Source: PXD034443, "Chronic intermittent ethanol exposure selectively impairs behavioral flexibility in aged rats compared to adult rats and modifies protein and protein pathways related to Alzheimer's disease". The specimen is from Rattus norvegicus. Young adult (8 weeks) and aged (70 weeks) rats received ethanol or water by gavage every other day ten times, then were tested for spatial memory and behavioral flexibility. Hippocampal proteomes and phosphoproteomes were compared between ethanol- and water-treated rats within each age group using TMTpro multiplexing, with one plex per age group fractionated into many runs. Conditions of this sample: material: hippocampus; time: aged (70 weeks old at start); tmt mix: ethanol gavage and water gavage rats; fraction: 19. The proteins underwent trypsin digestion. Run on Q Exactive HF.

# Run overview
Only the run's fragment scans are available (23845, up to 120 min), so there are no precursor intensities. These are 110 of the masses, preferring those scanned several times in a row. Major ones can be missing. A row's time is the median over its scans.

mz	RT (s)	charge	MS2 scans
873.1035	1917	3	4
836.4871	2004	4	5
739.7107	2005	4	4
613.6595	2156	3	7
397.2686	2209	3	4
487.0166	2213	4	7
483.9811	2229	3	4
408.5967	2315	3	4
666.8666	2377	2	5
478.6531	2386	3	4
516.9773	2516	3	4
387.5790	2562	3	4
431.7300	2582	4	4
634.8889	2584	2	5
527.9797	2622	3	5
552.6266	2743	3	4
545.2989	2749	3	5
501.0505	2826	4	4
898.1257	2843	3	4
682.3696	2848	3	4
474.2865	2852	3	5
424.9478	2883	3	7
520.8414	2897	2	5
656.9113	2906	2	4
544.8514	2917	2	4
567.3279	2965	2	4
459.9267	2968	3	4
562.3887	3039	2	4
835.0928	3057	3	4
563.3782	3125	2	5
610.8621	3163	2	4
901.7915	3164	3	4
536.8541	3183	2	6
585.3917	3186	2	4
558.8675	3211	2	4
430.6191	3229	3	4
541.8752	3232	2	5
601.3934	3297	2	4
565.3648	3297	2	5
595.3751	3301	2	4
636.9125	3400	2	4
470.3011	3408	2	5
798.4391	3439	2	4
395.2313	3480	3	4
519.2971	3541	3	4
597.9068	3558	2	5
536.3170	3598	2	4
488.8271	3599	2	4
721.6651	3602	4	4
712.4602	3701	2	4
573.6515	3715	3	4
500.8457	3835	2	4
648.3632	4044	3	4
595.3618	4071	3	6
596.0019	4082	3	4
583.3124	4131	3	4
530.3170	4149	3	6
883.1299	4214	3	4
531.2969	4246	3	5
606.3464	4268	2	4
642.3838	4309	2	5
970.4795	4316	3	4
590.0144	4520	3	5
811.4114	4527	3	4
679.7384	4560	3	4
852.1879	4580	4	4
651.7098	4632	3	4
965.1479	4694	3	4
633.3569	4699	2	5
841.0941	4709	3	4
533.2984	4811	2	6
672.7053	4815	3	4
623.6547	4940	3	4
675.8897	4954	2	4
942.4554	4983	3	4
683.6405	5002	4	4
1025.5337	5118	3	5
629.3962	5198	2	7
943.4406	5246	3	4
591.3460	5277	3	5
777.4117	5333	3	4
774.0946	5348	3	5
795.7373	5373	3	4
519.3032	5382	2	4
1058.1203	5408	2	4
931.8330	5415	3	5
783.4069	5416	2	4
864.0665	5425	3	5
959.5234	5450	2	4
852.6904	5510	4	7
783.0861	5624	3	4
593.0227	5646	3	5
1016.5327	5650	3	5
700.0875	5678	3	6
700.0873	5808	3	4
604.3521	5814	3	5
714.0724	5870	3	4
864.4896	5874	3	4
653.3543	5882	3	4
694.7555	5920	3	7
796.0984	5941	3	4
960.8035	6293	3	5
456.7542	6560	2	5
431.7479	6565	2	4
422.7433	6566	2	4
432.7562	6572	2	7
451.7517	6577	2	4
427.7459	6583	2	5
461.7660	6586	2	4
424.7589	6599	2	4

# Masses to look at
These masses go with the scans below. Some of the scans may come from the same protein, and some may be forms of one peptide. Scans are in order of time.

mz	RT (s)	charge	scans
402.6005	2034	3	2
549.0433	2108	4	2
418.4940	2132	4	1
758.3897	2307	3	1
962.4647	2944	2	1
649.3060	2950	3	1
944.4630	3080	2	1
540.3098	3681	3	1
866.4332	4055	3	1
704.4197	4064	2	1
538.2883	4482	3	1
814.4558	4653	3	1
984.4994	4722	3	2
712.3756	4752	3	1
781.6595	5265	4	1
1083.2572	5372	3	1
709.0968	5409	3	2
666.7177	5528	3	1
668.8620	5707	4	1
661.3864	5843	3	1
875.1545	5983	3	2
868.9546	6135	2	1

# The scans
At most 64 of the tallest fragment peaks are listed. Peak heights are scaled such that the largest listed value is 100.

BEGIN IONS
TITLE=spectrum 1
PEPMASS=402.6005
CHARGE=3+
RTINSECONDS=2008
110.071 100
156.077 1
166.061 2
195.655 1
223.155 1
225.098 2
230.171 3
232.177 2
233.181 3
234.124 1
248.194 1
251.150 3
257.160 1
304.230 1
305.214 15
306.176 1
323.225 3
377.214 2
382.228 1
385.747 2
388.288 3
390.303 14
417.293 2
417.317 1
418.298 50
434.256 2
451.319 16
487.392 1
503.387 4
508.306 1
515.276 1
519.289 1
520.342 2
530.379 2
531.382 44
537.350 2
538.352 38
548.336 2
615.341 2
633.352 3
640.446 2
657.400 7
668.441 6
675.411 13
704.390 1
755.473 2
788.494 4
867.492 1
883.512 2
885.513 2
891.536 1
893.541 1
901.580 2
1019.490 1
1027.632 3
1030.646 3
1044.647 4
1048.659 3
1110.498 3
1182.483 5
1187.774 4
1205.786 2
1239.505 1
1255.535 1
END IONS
Hits: unknown

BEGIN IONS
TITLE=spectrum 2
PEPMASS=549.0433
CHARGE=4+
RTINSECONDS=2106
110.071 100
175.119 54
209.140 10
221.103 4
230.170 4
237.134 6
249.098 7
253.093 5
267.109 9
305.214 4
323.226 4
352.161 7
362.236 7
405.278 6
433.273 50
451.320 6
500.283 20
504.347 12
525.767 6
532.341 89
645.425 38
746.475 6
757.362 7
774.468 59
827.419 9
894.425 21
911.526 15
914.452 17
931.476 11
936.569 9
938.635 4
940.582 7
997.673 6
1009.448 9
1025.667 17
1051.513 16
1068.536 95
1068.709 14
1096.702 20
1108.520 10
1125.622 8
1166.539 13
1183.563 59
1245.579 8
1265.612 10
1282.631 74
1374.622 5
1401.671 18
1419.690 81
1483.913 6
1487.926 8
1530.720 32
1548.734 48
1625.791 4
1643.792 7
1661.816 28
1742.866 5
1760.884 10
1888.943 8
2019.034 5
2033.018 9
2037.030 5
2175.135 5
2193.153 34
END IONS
Hits:
#1 [+304.2071]-GAVIEHVDHSGMRPLDR [99%]
From: Protein TANC1 (Tanc1, Q6F6B3)
Peak labels:
- imm(H), 110.07
- y1, 175.12
- internal HV-CO, 209.14
- internal HV, 237.13
- internal EH-H2O, 249.10
- internal DH, 253.09
- internal EH, 267.11
- whole tag, 305.21
- internal HVD, 352.16
- b1, 362.24
- a2, 405.28
- b2, 433.27
- y4, 500.28
- a3, 504.35
- y9-H2O(2+), 525.77
- b3, 532.34
- b4, 645.43
- a5, 746.48
- b5, 774.47
- y7-NH3, 827.42
- b6, 911.53
- y8-NH3, 914.45
- y8, 931.48
- y9-NH3, 1051.51
- y9, 1068.54
- b8, 1125.62
- y10-NH3, 1166.54
- y10, 1183.56
- y11-NH3, 1265.61
- y11, 1282.63
- y12-H2O, 1401.67
- y12, 1419.69
- y13-H2O, 1530.72
- y13, 1548.73
- y14-H2O, 1643.79
- y14, 1661.82
- y15-H2O, 1742.87
- y15, 1760.88
- b16, 2019.03
- p, 2193.15

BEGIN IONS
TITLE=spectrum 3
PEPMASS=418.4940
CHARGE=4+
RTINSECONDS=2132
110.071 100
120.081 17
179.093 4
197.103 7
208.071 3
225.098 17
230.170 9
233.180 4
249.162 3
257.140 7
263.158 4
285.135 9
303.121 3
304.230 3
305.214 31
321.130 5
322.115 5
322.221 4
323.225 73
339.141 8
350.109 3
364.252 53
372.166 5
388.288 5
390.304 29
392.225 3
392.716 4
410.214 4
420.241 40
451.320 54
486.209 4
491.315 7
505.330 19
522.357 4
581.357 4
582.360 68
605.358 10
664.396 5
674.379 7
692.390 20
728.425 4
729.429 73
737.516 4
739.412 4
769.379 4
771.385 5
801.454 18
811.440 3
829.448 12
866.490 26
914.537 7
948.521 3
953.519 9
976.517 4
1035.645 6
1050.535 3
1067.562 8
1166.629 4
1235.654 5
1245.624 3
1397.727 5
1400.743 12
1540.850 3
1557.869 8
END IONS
Hits:
#1 [+304.2071]-LSVNSHFMK[+304.2071] [99%]
From: Acyl carrier protein (Ndufab1, A0ABK0LSE6)
Peak labels:
- imm(H), 110.07
- imm(F), 120.08
- internal SH-CO, 197.10
- internal SH, 225.10
- internal HF-CO, 257.14
- internal HF, 285.14
- whole tag, 305.21
- internal NSH-H2O, 321.13
- internal NSH, 339.14
- internal SHF, 372.17
- a1, 390.30
- y1, 451.32
- internal NSHF, 486.21
- b2, 505.33
- y2, 582.36
- y3, 729.43
- y4, 866.49
- y5, 953.52
- y6-NH3, 1050.54
- y6, 1067.56
- y7, 1166.63
- y8-H2O, 1235.65

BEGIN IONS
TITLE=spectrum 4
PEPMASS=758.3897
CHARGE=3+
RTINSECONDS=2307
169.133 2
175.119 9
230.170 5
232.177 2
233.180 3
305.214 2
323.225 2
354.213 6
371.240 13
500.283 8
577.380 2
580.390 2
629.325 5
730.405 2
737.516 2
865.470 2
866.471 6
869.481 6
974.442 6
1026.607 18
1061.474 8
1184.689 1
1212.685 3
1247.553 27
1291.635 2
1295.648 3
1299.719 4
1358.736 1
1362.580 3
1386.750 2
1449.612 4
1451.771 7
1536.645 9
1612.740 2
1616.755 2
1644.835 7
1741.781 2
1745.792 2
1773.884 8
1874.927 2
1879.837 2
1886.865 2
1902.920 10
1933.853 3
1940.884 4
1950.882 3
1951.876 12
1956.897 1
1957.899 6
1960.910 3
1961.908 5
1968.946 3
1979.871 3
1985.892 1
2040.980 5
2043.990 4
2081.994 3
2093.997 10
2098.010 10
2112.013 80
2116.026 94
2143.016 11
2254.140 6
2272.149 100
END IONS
Hits:
#1 [+304.2071]-K[+304.2071]SSDWSSEEEEPVR [99%]
From: Atlastin-1 (Atl1, Q6PST4)
Peak labels:
- y1, 175.12
- whole tag, 305.21
- y3-NH3, 354.21
- y3, 371.24
- y4, 500.28
- y5, 629.33
- b1, 737.52
- y8, 974.44
- b4, 1026.61
- y9, 1061.47
- a5, 1184.69
- b5, 1212.69
- y10, 1247.55
- b6, 1299.72
- y11, 1362.58
- b7, 1386.75
- y12, 1449.61
- y13, 1536.65
- b9, 1644.84
- b10, 1773.88
- a11, 1874.93
- b11, 1902.92

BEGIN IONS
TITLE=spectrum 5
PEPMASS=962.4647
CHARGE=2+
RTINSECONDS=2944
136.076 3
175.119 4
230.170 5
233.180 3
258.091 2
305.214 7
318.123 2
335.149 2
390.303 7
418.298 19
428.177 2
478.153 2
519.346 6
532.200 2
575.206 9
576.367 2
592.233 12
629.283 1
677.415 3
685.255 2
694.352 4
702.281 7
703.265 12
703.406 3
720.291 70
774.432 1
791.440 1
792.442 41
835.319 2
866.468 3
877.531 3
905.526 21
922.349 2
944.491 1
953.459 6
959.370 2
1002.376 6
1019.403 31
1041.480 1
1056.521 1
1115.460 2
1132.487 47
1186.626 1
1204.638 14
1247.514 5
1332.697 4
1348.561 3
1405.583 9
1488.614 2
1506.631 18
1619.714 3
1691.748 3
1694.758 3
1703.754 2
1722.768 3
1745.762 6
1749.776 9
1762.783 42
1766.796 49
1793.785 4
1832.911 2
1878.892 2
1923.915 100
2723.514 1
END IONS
Hits:
#1 [+304.2071]-LTGTDIPSDQPC[+57.0215]C[+57.0215]R [99%]
From: Endophilin-A3 (Sh3gl3, O35180)
Peak labels:
- y1, 175.12
- internal PC[+57.0215], 258.09
- whole tag, 305.21
- y2-NH3, 318.12
- y2, 335.15
- a1, 390.30
- b1, 418.30
- internal PSDQ, 428.18
- y3-NH3, 478.15
- b2, 519.35
- y4-NH3, 575.21
- b3, 576.37
- y4, 592.23
- b4, 677.42
- y5-NH3, 703.27
- y5, 720.29
- b5-H2O, 774.43
- b5, 792.44
- y6, 835.32
- a6, 877.53
- b6, 905.53
- y7, 922.35
- p-H2O(2+), 953.46
- y8-NH3, 1002.38
- y8, 1019.40
- y9-NH3, 1115.46
- y9, 1132.49
- b9-H2O, 1186.63
- b9, 1204.64
- y10, 1247.51
- b10, 1332.70
- y11, 1348.56
- y12, 1405.58
- y13-H2O, 1488.61
- y13, 1506.63
- p, 1923.92

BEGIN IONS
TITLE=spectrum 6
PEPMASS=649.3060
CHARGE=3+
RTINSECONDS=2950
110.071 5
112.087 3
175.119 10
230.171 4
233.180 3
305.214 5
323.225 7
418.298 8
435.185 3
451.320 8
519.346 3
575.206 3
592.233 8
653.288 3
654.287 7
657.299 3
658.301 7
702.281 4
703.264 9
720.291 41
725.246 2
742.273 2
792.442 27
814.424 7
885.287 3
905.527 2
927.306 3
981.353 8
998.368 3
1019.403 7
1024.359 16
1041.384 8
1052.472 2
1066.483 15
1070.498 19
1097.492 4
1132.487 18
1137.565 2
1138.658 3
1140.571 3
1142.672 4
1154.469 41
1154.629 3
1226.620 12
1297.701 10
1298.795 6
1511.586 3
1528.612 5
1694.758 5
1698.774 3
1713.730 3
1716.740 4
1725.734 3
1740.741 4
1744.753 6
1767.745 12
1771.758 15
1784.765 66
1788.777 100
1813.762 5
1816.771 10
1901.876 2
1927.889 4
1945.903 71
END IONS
Relative to scan 5, this peptide measures about 21.98 Da heavier. The peaks in common include scan 5's b1, b2, y1, y4, y5, y8 and y9. Moved by the same mass: that scan's b5 to 814.42, b9 to 1226.62, y13 to 1528.61.
Hits:
#1 [+304.2071]-LTGTDIPSDQPC[+57.0215]C[+57.0215]R + a sodium ion in place of a proton (+21.982 Da) (site open) [90%]
From: Endophilin-A3 (Sh3gl3, O35180)
Peak labels:
- imm(R-NH3), 112.09
- y1, 175.12
- whole tag, 305.21
- b1, 418.30
- internal D[+21.9819]IPS, 435.19
- b2, 519.35
- y4-NH3, 575.21
- y4, 592.23
- y5-NH3, 703.26
- y5, 720.29
- b5, 814.42
- y8, 1019.40
- y9, 1132.49
- b9, 1226.62
- y13-NH3, 1511.59
- y13, 1528.61
- p, 1945.90

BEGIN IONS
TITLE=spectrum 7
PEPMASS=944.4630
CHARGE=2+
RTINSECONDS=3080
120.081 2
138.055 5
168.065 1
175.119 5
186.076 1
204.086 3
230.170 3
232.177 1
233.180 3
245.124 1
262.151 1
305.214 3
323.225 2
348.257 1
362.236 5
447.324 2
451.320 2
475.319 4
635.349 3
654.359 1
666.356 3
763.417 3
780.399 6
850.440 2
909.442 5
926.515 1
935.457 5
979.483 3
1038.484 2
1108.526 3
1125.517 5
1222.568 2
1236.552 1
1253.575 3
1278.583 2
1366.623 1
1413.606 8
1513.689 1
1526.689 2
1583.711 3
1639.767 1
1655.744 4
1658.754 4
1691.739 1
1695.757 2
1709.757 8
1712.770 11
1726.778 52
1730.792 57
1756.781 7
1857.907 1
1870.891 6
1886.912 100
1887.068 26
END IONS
Hits:
#1 [+304.2071]-GIC[+57.0215]QSEENGSFLSR [99%]
From: DENN domain containing 10 (Dennd10, A0ABK0LUV8)
Peak labels:
- imm(F), 120.08
- y1, 175.12
- y2-NH3, 245.12
- y2, 262.15
- whole tag, 305.21
- b1, 362.24
- a2, 447.32
- b2, 475.32
- b3, 635.35
- y6, 666.36
- y7, 780.40
- b5, 850.44
- y8, 909.44
- p-H2O(2+), 935.46
- b6, 979.48
- y9, 1038.48
- b7, 1108.53
- y10, 1125.52
- b8, 1222.57
- y11-NH3, 1236.55
- y11, 1253.58
- b10, 1366.62
- y12, 1413.61
- b11, 1513.69
- y13, 1526.69

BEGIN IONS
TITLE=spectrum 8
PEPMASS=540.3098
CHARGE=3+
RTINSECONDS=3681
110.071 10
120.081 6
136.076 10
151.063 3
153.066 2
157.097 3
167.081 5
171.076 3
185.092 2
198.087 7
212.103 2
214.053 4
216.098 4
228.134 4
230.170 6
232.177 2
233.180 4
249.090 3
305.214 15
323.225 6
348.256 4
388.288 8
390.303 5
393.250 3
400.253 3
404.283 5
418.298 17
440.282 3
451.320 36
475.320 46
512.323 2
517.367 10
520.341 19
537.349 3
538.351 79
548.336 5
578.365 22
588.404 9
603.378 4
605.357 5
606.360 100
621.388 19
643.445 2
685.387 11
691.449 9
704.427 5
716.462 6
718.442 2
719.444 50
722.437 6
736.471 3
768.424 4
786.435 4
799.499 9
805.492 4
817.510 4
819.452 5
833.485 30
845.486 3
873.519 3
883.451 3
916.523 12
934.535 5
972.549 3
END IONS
Hits:
#1 [+304.2071]-LGMLNTM[+15.9949]SK[+304.2071] [99%]
From: Endophilin-A3 (Sh3gl3, O35180)
Peak labels:
- internal NT-H2O, 198.09
- internal NT, 216.10
- internal LN, 228.13
- internal TM[+15.9949], 249.09
- whole tag, 305.21
- a1, 390.30
- b1, 418.30
- y1, 451.32
- b2, 475.32
- y2-H2O, 520.34
- y2, 538.35
- a3, 578.37
- b3, 606.36
- y3-CH4SO, 621.39
- y3, 685.39
- a4, 691.45
- b4, 719.44
- y4-CH4SO, 722.44
- y4-H2O, 768.42
- y4, 786.44
- a5, 805.49
- b5, 833.49
- y5-NH3, 883.45
- b6-H2O, 916.52
- b6, 934.54

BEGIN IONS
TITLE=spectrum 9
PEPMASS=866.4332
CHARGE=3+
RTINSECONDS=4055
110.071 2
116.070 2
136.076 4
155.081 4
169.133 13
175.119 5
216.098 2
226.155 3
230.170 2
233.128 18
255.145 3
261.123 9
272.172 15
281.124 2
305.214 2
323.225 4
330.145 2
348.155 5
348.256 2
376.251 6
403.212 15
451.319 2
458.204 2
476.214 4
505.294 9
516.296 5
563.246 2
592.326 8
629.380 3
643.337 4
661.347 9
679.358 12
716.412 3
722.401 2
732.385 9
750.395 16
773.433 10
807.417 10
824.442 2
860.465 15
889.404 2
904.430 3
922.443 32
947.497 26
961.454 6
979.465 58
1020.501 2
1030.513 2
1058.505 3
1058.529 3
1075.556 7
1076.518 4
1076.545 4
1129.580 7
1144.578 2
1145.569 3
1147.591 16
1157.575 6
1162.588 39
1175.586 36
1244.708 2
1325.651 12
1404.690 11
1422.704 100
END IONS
Hits:
#1 [+304.2071]-AESSAGDGPVPYSQSSGSLIMPR [99%]
From: Protein TANC1 (Tanc1, Q6F6B3)
Peak labels:
- imm(Y), 136.08
- internal GP, 155.08
- y1, 175.12
- internal SQ, 216.10
- internal PY-CO, 233.13
- y2-NH3, 255.15
- internal PY, 261.12
- y2, 272.17
- whole tag, 305.21
- internal PYS-H2O, 330.15
- internal PYS, 348.16
- a1, 348.26
- b1, 376.25
- y3, 403.21
- internal PYSQ, 476.21
- b2, 505.29
- y4, 516.30
- internal PYSQS, 563.25
- b3, 592.33
- y5, 629.38
- b4-H2O, 661.35
- b4, 679.36
- y6, 716.41
- a5, 722.40
- b5-H2O, 732.39
- b5, 750.40
- y7, 773.43
- b6, 807.42
- y8, 860.47
- b7-H2O, 904.43
- b7, 922.44
- y9, 947.50
- b8-H2O, 961.45
- b8, 979.47
- b9-H2O, 1058.51
- y10-NH3, 1058.53
- y10, 1075.56
- b9, 1076.52
- y11-H2O, 1144.58
- y11-NH3, 1145.57
- a10, 1147.59
- b10-H2O, 1157.58
- y11, 1162.59
- b10, 1175.59
- y12, 1325.65
- y13-H2O, 1404.69
- y13, 1422.70

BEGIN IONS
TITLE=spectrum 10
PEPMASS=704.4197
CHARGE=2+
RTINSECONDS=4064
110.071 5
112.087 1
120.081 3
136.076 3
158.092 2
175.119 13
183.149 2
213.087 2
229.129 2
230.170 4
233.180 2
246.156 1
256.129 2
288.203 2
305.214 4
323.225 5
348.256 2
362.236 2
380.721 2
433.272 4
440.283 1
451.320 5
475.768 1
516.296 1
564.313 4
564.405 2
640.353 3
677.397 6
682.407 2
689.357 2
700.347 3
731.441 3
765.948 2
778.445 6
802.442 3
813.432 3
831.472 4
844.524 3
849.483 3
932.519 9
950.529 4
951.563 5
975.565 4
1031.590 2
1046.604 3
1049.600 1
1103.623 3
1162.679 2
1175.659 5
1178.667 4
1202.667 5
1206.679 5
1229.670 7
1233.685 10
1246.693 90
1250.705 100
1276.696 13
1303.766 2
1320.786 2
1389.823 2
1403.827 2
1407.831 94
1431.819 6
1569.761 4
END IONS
Hits:
#1 [+304.2071]-GAMLTATVLAR [99%]
From: Intercellular adhesion molecule 5 (Icam5, D4A435)
Peak labels:
- imm(R-NH3), 112.09
- y1-NH3, 158.09
- y1, 175.12
- y2-NH3, 229.13
- y2, 246.16
- whole tag, 305.21
- b1, 362.24
- b2, 433.27
- b3, 564.31
- b4, 677.40
- y7, 731.44
- b5, 778.45
- b6-H2O, 831.47
- y8, 844.52
- b6, 849.48
- b7-H2O, 932.52
- b7, 950.53
- y9, 975.57
- b8-H2O, 1031.59
- y10, 1046.60
- b8, 1049.60
- b9, 1162.68
- p, 1407.83

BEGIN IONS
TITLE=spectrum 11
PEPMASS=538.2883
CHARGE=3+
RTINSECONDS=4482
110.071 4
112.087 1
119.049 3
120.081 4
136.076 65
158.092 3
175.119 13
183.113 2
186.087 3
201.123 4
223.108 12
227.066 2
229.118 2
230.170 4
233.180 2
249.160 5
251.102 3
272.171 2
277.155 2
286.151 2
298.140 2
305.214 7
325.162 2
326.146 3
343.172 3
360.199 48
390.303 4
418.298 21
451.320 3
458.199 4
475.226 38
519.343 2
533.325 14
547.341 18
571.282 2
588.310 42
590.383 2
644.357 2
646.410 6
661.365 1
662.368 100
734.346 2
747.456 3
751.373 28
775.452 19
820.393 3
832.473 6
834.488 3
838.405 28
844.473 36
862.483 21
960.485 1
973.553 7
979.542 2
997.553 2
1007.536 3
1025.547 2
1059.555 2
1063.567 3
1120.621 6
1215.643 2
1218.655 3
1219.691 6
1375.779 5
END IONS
Hits:
#1 [+304.2071]-LEDLSYLDGQR [99%]
From: Protein TANC1 (Tanc1, Q6F6B3)
Peak labels:
- imm(R-NH3), 112.09
- imm(Y), 136.08
- y1-NH3, 158.09
- y1, 175.12
- internal LS-H2O, 183.11
- internal GQ, 186.09
- internal LS, 201.12
- internal SY-CO, 223.11
- internal DL, 229.12
- internal YL-CO, 249.16
- internal SY, 251.10
- internal YL, 277.16
- y2-NH3, 286.15
- whole tag, 305.21
- y3-NH3, 343.17
- y3, 360.20
- a1, 390.30
- b1, 418.30
- y4-NH3, 458.20
- y4, 475.23
- a2, 519.34
- b2, 547.34
- y5-NH3, 571.28
- y5, 588.31
- b3-H2O, 644.36
- b3, 662.37
- y6-NH3, 734.35
- a4, 747.46
- y6, 751.37
- b4, 775.45
- y7-H2O, 820.39
- a5, 834.49
- y7, 838.41
- b5-H2O, 844.47
- b5, 862.48
- a6, 997.55
- b6-H2O, 1007.54
- b6, 1025.55
- b7-H2O, 1120.62

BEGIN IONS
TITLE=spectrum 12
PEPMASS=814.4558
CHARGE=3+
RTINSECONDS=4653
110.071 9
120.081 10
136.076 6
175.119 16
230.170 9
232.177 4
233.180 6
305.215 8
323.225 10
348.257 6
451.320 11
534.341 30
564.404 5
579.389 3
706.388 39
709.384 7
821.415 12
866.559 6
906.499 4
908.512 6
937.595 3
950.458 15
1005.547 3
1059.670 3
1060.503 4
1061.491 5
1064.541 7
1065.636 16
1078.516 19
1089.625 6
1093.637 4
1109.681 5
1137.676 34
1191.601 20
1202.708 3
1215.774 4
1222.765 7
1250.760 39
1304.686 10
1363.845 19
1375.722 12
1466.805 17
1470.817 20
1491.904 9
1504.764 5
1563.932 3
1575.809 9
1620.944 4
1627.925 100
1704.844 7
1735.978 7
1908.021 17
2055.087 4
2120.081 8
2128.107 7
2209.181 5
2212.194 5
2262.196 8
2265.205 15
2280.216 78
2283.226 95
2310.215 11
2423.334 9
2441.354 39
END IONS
Hits:
#1 [+304.2071]-K[+304.2071]EAEALLQEDGDFLVR [99%]
From: SHC-transforming protein 3 (Shc3, O70143)
Peak labels:
- imm(F), 120.08
- y1, 175.12
- whole tag, 305.22
- y4, 534.34
- y6, 706.39
- y7, 821.42
- b2, 866.56
- b3, 937.60
- y8, 950.46
- y9-H2O, 1060.50
- y9-NH3, 1061.49
- y9, 1078.52
- a5, 1109.68
- b5, 1137.68
- y10, 1191.60
- a6, 1222.77
- b6, 1250.76
- y11, 1304.69
- b7, 1363.85
- y12, 1375.72
- b8, 1491.90
- y13, 1504.76
- y14, 1575.81
- b9, 1620.94
- y15, 1704.84
- b10, 1735.98
- b12, 1908.02
- b13, 2055.09
- p, 2441.35

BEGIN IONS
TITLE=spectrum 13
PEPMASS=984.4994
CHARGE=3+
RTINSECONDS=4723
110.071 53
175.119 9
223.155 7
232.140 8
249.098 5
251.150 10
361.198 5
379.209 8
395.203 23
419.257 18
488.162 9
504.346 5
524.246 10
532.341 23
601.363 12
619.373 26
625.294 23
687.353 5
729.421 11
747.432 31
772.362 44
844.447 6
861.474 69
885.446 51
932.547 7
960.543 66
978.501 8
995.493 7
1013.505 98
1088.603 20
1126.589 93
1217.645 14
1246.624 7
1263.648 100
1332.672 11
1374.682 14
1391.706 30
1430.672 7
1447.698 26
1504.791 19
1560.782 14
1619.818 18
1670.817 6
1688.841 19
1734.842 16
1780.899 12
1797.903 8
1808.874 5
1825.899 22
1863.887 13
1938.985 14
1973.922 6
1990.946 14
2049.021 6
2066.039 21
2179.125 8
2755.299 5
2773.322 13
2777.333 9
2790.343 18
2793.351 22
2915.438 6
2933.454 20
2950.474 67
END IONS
Hits:
#1 [+304.2071]-NLSQNVQEDDLQHLQLFTEYGR [99%]
From: Atlastin-1 (Atl1, Q6PST4)
Peak labels:
- imm(H), 110.07
- y1, 175.12
- internal HL-CO, 223.16
- y2, 232.14
- internal HL, 251.15
- internal LQH, 379.21
- y3, 395.20
- b1, 419.26
- internal QEDD, 488.16
- a2, 504.35
- y4, 524.25
- b2, 532.34
- b3-H2O, 601.36
- b3, 619.37
- y5, 625.29
- y11-H2O(2+), 687.35
- b4-H2O, 729.42
- b4, 747.43
- y6, 772.36
- b5-NH3, 844.45
- b5, 861.47
- y7, 885.45
- a6, 932.55
- b6, 960.54
- p-H2O(3+), 978.50
- y8-H2O, 995.49
- y8, 1013.51
- b7, 1088.60
- y9, 1126.59
- b8, 1217.65
- y10-NH3, 1246.62
- y10, 1263.65
- b9, 1332.67
- y11-NH3, 1374.68
- y11, 1391.71
- b10-NH3, 1430.67
- b10, 1447.70
- y12, 1504.79
- b11, 1560.78
- y13, 1619.82
- b12-H2O, 1670.82
- b12, 1688.84
- y14, 1734.84
- a13, 1797.90
- b13-NH3, 1808.87
- b13, 1825.90
- y15, 1863.89
- b14, 1938.99
- y16-H2O, 1973.92
- b15-H2O, 2049.02

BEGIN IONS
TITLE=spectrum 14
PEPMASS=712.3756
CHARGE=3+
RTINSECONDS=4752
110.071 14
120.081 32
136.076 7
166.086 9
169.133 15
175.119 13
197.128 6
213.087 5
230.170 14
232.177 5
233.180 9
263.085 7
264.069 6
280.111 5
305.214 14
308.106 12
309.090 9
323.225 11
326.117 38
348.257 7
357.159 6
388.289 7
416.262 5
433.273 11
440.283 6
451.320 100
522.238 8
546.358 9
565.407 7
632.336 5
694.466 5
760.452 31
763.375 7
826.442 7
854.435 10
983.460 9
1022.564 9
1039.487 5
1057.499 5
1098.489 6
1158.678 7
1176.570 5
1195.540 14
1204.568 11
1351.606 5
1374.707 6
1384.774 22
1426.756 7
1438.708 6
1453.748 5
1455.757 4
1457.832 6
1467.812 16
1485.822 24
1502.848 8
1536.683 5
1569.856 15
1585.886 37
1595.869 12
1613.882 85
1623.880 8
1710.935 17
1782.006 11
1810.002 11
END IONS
Hits:
#1 [+304.2071]-QLVDIREPETQPVC[+57.0215]F [99%]
From: Intercellular adhesion molecule 5 (Icam5, D4A435)
Peak labels:
- imm(F), 120.08
- y1, 166.09
- whole tag, 305.21
- y2-H2O, 308.11
- y2, 326.12
- internal PVC[+57.0215], 357.16
- b1, 433.27
- y4, 522.24
- b2, 546.36
- b4, 760.45
- b7, 1158.68
- b9, 1384.77
- a10, 1457.83
- b10-H2O, 1467.81
- b10, 1485.82
- a11, 1585.89
- b11-H2O, 1595.87
- b11, 1613.88
- b12, 1710.94
- a13, 1782.01
- b13, 1810.00

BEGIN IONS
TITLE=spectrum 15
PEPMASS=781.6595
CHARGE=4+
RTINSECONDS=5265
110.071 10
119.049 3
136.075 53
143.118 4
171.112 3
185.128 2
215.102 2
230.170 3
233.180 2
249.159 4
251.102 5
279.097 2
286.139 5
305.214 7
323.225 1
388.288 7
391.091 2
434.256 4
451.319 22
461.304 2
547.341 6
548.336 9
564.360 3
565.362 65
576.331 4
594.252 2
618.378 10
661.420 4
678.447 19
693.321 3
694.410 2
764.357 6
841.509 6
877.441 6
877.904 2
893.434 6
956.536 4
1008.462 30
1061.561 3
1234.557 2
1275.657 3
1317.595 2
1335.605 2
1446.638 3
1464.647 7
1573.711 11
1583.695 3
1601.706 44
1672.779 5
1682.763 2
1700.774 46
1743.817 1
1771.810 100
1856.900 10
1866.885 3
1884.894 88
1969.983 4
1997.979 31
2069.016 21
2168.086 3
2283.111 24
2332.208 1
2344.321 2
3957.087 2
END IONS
Hits:
#1 [+304.2071]-ELAC[+57.0215]DDPETEHVALIAVDYLNK[+304.2071] [99%]
From: Alpha-2-HS-glycoprotein (Ahsg, P24090)
Peak labels:
- imm(H), 110.07
- imm(Y), 136.08
- internal VA-CO, 143.12
- internal VA, 171.11
- internal LA, 185.13
- internal VD, 215.10
- internal DY-CO, 251.10
- internal DY, 279.10
- internal AVD, 286.14
- whole tag, 305.21
- internal C[+57.0215]DD, 391.09
- b1, 434.26
- y1, 451.32
- b2, 547.34
- y2-NH3, 548.34
- y2, 565.36
- internal PETEH, 594.25
- b3, 618.38
- y3-NH3, 661.42
- y3, 678.45
- internal PETEHV, 693.32
- y4, 841.51
- b5, 893.43
- y5, 956.54
- b6, 1008.46
- b8, 1234.56
- b9-H2O, 1317.60
- b9, 1335.61
- b10-H2O, 1446.64
- b10, 1464.65
- a11, 1573.71
- b11-H2O, 1583.70
- b11, 1601.71
- a12, 1672.78
- b12-H2O, 1682.76
- b12, 1700.77
- a13, 1743.82
- b13, 1771.81
- a14, 1856.90
- b14-H2O, 1866.89
- b14, 1884.89
- a15, 1969.98
- b15, 1997.98
- b16, 2069.02
- b17, 2168.09
- b18, 2283.11

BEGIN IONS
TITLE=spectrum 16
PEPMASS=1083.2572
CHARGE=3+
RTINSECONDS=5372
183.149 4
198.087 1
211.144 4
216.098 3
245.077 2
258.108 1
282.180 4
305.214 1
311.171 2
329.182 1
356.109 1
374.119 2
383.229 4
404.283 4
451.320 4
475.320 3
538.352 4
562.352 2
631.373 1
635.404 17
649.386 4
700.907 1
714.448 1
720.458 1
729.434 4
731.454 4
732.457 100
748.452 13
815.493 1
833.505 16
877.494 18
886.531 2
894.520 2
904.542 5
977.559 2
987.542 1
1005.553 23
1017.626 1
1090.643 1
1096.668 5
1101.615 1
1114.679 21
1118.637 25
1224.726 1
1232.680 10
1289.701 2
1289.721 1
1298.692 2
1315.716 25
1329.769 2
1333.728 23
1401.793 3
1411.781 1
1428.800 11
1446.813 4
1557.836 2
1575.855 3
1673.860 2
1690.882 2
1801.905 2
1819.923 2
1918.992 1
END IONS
Hits:
#1 [+304.2071]-VASSVEQLNTIEDEVSQPLATPPSK[+304.2071] [99%]
From: Phosphatidylinositol transfer protein, membrane-associated 2 (Pitpnm2, A0A8I6AUE0)
Peak labels:
- internal PL-CO, 183.15
- internal NT-H2O, 198.09
- internal PL, 211.14
- internal NT, 216.10
- internal ED, 245.08
- internal EQ, 258.11
- internal PLA, 282.18
- whole tag, 305.21
- internal LNT-H2O, 311.17
- internal LNT, 329.18
- internal EDE-H2O, 356.11
- internal EDE, 374.12
- internal PLAT, 383.23
- b1, 404.28
- y1, 451.32
- b2, 475.32
- y2, 538.35
- b3, 562.35
- b4-H2O, 631.37
- y3, 635.40
- b4, 649.39
- y4-H2O, 714.45
- a5, 720.46
- y4, 732.46
- b5, 748.45
- y5-H2O, 815.49
- y5, 833.51
- b6, 877.49
- y6-H2O, 886.53
- y6, 904.54
- a7, 977.56
- b7-H2O, 987.54
- b7, 1005.55
- y7, 1017.63
- a8, 1090.64
- y8-H2O, 1096.67
- b8-NH3, 1101.62
- y8, 1114.68
- b8, 1118.64
- y9-H2O, 1224.73
- b9, 1232.68
- b10-H2O, 1315.72
- y10, 1329.77
- b10, 1333.73
- b11-H2O, 1428.80
- b11, 1446.81
- b12-H2O, 1557.84
- b12, 1575.86
- b13-NH3, 1673.86
- b13, 1690.88
- b14-H2O, 1801.91
- b14, 1819.92
- b15, 1918.99

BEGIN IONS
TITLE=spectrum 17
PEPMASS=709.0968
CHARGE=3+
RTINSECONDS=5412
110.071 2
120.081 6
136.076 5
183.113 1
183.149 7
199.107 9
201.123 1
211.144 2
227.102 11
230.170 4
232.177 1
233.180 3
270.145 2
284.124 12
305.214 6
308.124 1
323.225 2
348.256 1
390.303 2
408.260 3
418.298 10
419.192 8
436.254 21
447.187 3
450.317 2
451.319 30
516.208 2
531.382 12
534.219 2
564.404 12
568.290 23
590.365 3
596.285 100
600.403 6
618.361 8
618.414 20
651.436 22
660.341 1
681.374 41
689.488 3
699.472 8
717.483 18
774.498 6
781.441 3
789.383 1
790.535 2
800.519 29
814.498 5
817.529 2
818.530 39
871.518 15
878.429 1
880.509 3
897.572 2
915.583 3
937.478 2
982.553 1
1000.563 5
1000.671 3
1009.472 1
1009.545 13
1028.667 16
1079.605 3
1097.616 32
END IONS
Hits:
#1 [+304.2071]-LLSVTPIPEGYSIK[+304.2071] [99%]
From: Adipose-secreted signaling protein (Adissp, Q4KM45)
Peak labels:
- imm(Y), 136.08
- internal LS-H2O, 183.11
- internal PI-CO, 183.15
- internal TP, 199.11
- internal LS, 201.12
- internal PI, 211.14
- internal PE, 227.10
- internal PEG, 284.12
- whole tag, 305.21
- internal GYS, 308.12
- a1, 390.30
- b1, 418.30
- internal PEGY, 447.19
- y1, 451.32
- b2, 531.38
- internal PEGYS, 534.22
- y2, 564.40
- b3-H2O, 600.40
- b3, 618.41
- y3, 651.44
- a4, 689.49
- b4-H2O, 699.47
- b4, 717.48
- a5, 790.54
- b5-H2O, 800.52
- y4, 814.50
- b5, 818.53
- y5, 871.52
- b6-H2O, 897.57
- b6, 915.58
- y6-H2O, 982.55
- y6, 1000.56
- a7, 1000.67
- b7, 1028.67
- y7-H2O, 1079.61
- y7, 1097.62

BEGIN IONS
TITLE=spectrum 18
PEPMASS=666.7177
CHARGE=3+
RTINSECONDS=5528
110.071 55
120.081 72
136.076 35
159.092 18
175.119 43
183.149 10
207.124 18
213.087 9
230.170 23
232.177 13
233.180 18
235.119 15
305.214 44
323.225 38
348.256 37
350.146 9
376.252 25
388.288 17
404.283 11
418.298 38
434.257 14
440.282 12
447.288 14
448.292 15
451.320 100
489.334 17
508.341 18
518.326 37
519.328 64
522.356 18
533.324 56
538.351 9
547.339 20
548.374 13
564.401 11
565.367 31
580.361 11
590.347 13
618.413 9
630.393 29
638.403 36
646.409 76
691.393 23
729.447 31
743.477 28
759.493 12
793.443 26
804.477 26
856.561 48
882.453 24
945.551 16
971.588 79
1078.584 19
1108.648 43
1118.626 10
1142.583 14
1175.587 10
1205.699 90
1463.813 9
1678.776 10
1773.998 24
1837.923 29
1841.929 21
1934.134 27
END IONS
Hits:
#1 [+304.2071]-IDLM[+15.9949]PHDLITQLLR [99%]
From: Gamma-tubulin complex component (Tubgcp2, A6HXD6)
Peak labels:
- imm(H), 110.07
- y1, 175.12
- whole tag, 305.21
- internal PHD, 350.15
- b1, 418.30
- b2, 533.32
- a3, 618.41
- y5, 630.39
- b3, 646.41
- b4-CH4SO, 729.45
- y6, 743.48
- b4, 793.44
- y7, 856.56
- y8, 971.59
- b7-CH4SO, 1078.58
- y9, 1108.65
- b7, 1142.58
- y10, 1205.70

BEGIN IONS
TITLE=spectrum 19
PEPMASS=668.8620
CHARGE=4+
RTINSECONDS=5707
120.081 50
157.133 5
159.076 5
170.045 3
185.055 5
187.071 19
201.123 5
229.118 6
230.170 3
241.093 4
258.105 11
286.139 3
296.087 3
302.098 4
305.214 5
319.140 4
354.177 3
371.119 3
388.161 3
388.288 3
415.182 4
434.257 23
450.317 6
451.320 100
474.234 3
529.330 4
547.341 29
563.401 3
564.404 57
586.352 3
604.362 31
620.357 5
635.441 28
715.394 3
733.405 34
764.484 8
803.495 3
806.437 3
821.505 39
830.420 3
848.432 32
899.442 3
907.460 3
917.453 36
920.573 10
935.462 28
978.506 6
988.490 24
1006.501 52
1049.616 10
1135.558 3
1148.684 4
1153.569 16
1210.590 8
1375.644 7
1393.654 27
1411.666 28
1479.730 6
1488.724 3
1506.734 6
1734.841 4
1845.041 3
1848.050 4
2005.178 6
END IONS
Hits:
#1 [+304.2071]-ELGEDSAFGNSLVEVGEALK[+304.2071] [99%]
From: Endophilin-A3 (Sh3gl3, O35180)
Peak labels:
- imm(F), 120.08
- internal SA, 159.08
- internal GE, 187.07
- internal SL, 201.12
- internal VE, 229.12
- internal EVG, 286.14
- internal GED, 302.10
- whole tag, 305.21
- internal FGN, 319.14
- internal LGED, 415.18
- b1, 434.26
- y1, 451.32
- b2-H2O, 529.33
- b2, 547.34
- y2, 564.40
- b3-H2O, 586.35
- b3, 604.36
- y3, 635.44
- b4-H2O, 715.39
- b4, 733.41
- y4, 764.48
- y5-H2O, 803.50
- y5, 821.51
- b5-H2O, 830.42
- b5, 848.43
- b6-H2O, 917.45
- y6, 920.57
- b6, 935.46
- a7, 978.51
- b7-H2O, 988.49
- b7, 1006.50
- y7, 1049.62
- b8-H2O, 1135.56
- y8, 1148.68
- b8, 1153.57
- b9, 1210.59
- b11-H2O, 1393.65
- b11, 1411.67
- b12-H2O, 1506.73
- b14-H2O, 1734.84

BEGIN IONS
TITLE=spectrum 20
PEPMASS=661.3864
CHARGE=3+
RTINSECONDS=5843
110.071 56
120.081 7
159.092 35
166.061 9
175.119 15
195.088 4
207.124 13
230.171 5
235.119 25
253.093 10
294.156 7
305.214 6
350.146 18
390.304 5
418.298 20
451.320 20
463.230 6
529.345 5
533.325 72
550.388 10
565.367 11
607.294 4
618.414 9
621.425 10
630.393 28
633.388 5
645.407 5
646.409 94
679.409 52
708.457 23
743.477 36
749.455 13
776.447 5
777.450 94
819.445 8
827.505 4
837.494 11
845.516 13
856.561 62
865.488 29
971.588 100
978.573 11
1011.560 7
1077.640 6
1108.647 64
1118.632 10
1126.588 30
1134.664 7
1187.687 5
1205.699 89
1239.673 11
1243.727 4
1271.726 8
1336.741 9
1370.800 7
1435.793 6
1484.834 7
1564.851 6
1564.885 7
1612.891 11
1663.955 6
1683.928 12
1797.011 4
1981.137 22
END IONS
Relative to scan 18, the neutral mass is about 15.99 Da lighter. Recurring here: that scan's b3, y1, y5, y6, y7, y8, y9 and y10. Moved by the same mass: that scan's b4 to 777.45, b7 to 1126.59.
Hits:
#1 [+304.2071]-IDLMPHDLITQLLR [99%]
From: Gamma-tubulin complex component (Tubgcp2, A6HXD6)
Peak labels:
- imm(H), 110.07
- y1, 175.12
- internal PH-CO, 207.12
- internal PH, 235.12
- internal HD, 253.09
- whole tag, 305.21
- internal PHD, 350.15
- a1, 390.30
- b1, 418.30
- internal PHDL, 463.23
- y4, 529.35
- b2, 533.33
- a3, 618.41
- y5, 630.39
- b3, 646.41
- y6, 743.48
- a4, 749.46
- b4, 777.45
- y7, 856.56
- y8, 971.59
- b6, 1011.56
- y9, 1108.65
- b7, 1126.59
- y10-H2O, 1187.69
- y10, 1205.70
- b8, 1239.67
- y11, 1336.74
- b10-H2O, 1435.79
- y13, 1564.85

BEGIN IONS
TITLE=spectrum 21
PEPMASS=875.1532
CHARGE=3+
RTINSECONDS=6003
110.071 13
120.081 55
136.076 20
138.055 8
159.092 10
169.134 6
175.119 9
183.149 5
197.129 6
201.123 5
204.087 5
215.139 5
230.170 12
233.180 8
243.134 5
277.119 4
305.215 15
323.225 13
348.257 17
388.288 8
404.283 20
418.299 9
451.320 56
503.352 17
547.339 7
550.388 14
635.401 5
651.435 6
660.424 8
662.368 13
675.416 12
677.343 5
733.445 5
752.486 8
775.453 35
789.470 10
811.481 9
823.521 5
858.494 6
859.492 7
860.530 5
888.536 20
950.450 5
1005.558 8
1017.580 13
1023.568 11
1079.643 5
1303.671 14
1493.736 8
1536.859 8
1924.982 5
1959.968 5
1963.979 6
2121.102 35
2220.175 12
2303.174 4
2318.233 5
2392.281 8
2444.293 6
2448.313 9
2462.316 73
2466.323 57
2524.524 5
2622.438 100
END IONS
Hits: unassigned

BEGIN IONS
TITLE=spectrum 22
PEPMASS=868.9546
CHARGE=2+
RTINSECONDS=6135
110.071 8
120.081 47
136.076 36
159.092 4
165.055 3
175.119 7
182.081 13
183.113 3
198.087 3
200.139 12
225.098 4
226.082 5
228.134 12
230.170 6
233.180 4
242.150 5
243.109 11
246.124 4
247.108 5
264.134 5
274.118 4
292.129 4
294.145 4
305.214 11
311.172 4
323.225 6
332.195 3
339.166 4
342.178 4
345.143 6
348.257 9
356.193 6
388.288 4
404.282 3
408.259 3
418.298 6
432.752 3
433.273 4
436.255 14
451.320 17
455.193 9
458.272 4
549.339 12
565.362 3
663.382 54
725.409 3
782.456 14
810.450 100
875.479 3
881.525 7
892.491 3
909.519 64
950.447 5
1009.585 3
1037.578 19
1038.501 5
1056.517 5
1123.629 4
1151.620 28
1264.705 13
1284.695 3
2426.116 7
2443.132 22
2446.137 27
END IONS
Hits:
#1 [+304.2071]-MLNFVQNIQYY [99%]
From: Gamma-tubulin complex component (Tubgcp2, A6HXD6)
Peak labels:
- imm(F), 120.08
- imm(Y), 136.08
- y1, 182.08
- internal LN-CO, 200.14
- internal LN, 228.13
- internal IQ, 242.15
- internal QN, 243.11
- internal QY-CO, 264.13
- internal QY, 292.13
- whole tag, 305.21
- internal VQN, 342.18
- y2, 345.14
- internal QNI, 356.19
- a1, 408.26
- b1, 436.26
- y3-H2O, 455.19
- b2, 549.34
- b3, 663.38
- a4, 782.46
- b4, 810.45
- a5, 881.53
- b5-NH3, 892.49
- b5, 909.52
- a6, 1009.59
- b6, 1037.58
- a7, 1123.63
- b7, 1151.62
- b8, 1264.71

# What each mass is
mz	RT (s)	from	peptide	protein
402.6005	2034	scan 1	unlabelled	-
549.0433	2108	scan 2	[+304.2071]-GAVIEHVDHSGMRPLDR	Tanc1
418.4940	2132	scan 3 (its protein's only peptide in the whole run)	[+304.2071]-LSVNSHFMK[+304.2071]	Ndufab1 (rests on one peptide)
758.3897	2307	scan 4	[+304.2071]-K[+304.2071]SSDWSSEEEEPVR	Atl1
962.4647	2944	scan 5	[+304.2071]-LTGTDIPSDQPC[+57.0215]C[+57.0215]R	Sh3gl3
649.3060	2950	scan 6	[+304.2071]-LTGTDIPSDQPC[+57.0215]C[+57.0215]R and a sodium ion in place of a proton (+21.982 Da), position not fixed by the fragments	Sh3gl3
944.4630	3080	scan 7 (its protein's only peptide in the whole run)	[+304.2071]-GIC[+57.0215]QSEENGSFLSR	Dennd10 (rests on one peptide)
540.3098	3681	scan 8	[+304.2071]-LGMLNTM[+15.9949]SK[+304.2071]	Sh3gl3
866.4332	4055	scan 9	[+304.2071]-AESSAGDGPVPYSQSSGSLIMPR	Tanc1
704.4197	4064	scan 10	[+304.2071]-GAMLTATVLAR	Icam5
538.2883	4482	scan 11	[+304.2071]-LEDLSYLDGQR	Tanc1
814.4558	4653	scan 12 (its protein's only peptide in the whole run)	[+304.2071]-K[+304.2071]EAEALLQEDGDFLVR	Shc3 (rests on one peptide)
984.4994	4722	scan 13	[+304.2071]-NLSQNVQEDDLQHLQLFTEYGR	Atl1
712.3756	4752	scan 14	[+304.2071]-QLVDIREPETQPVC[+57.0215]F	Icam5
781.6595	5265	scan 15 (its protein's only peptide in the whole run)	[+304.2071]-ELAC[+57.0215]DDPETEHVALIAVDYLNK[+304.2071]	Ahsg (rests on one peptide)
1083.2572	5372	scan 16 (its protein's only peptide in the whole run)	[+304.2071]-VASSVEQLNTIEDEVSQPLATPPSK[+304.2071]	Pitpnm2 (rests on one peptide)
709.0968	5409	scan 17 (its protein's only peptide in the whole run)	[+304.2071]-LLSVTPIPEGYSIK[+304.2071]	Adissp (rests on one peptide)
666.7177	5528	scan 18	[+304.2071]-IDLM[+15.9949]PHDLITQLLR	Tubgcp2
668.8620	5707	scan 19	[+304.2071]-ELGEDSAFGNSLVEVGEALK[+304.2071]	Sh3gl3
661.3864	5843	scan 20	[+304.2071]-IDLMPHDLITQLLR	Tubgcp2
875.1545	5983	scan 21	unlabelled	-
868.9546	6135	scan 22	[+304.2071]-MLNFVQNIQYY	Tubgcp2

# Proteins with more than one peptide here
- Scans 2, 9 and 11: 3 peptides of Protein TANC1 (Tanc1, Q6F6B3). These scans cover residues 285-307, 319-329 and 1224-1240 of its 1849 residues.
- Scans 4 and 13: 2 peptides of Atlastin-1 (Atl1, Q6PST4). These scans cover residues 17-30 and 177-198 of its 558 residues.
- Scans 5, 6, 8 and 19: 3 peptides of Endophilin-A3 (Sh3gl3, O35180). These scans cover residues 68-76, 103-122 and 278-291 of its 347 residues.
- Scans 10 and 14: 2 peptides of Intercellular adhesion molecule 5 (Icam5, D4A435). These scans cover residues 86-100 and 178-188 of its 917 residues.
- Scans 18, 20 and 22: 2 peptides of Gamma-tubulin complex component (Tubgcp2, A6HXD6). These scans cover residues 575-588 and 686-696 of its 905 residues.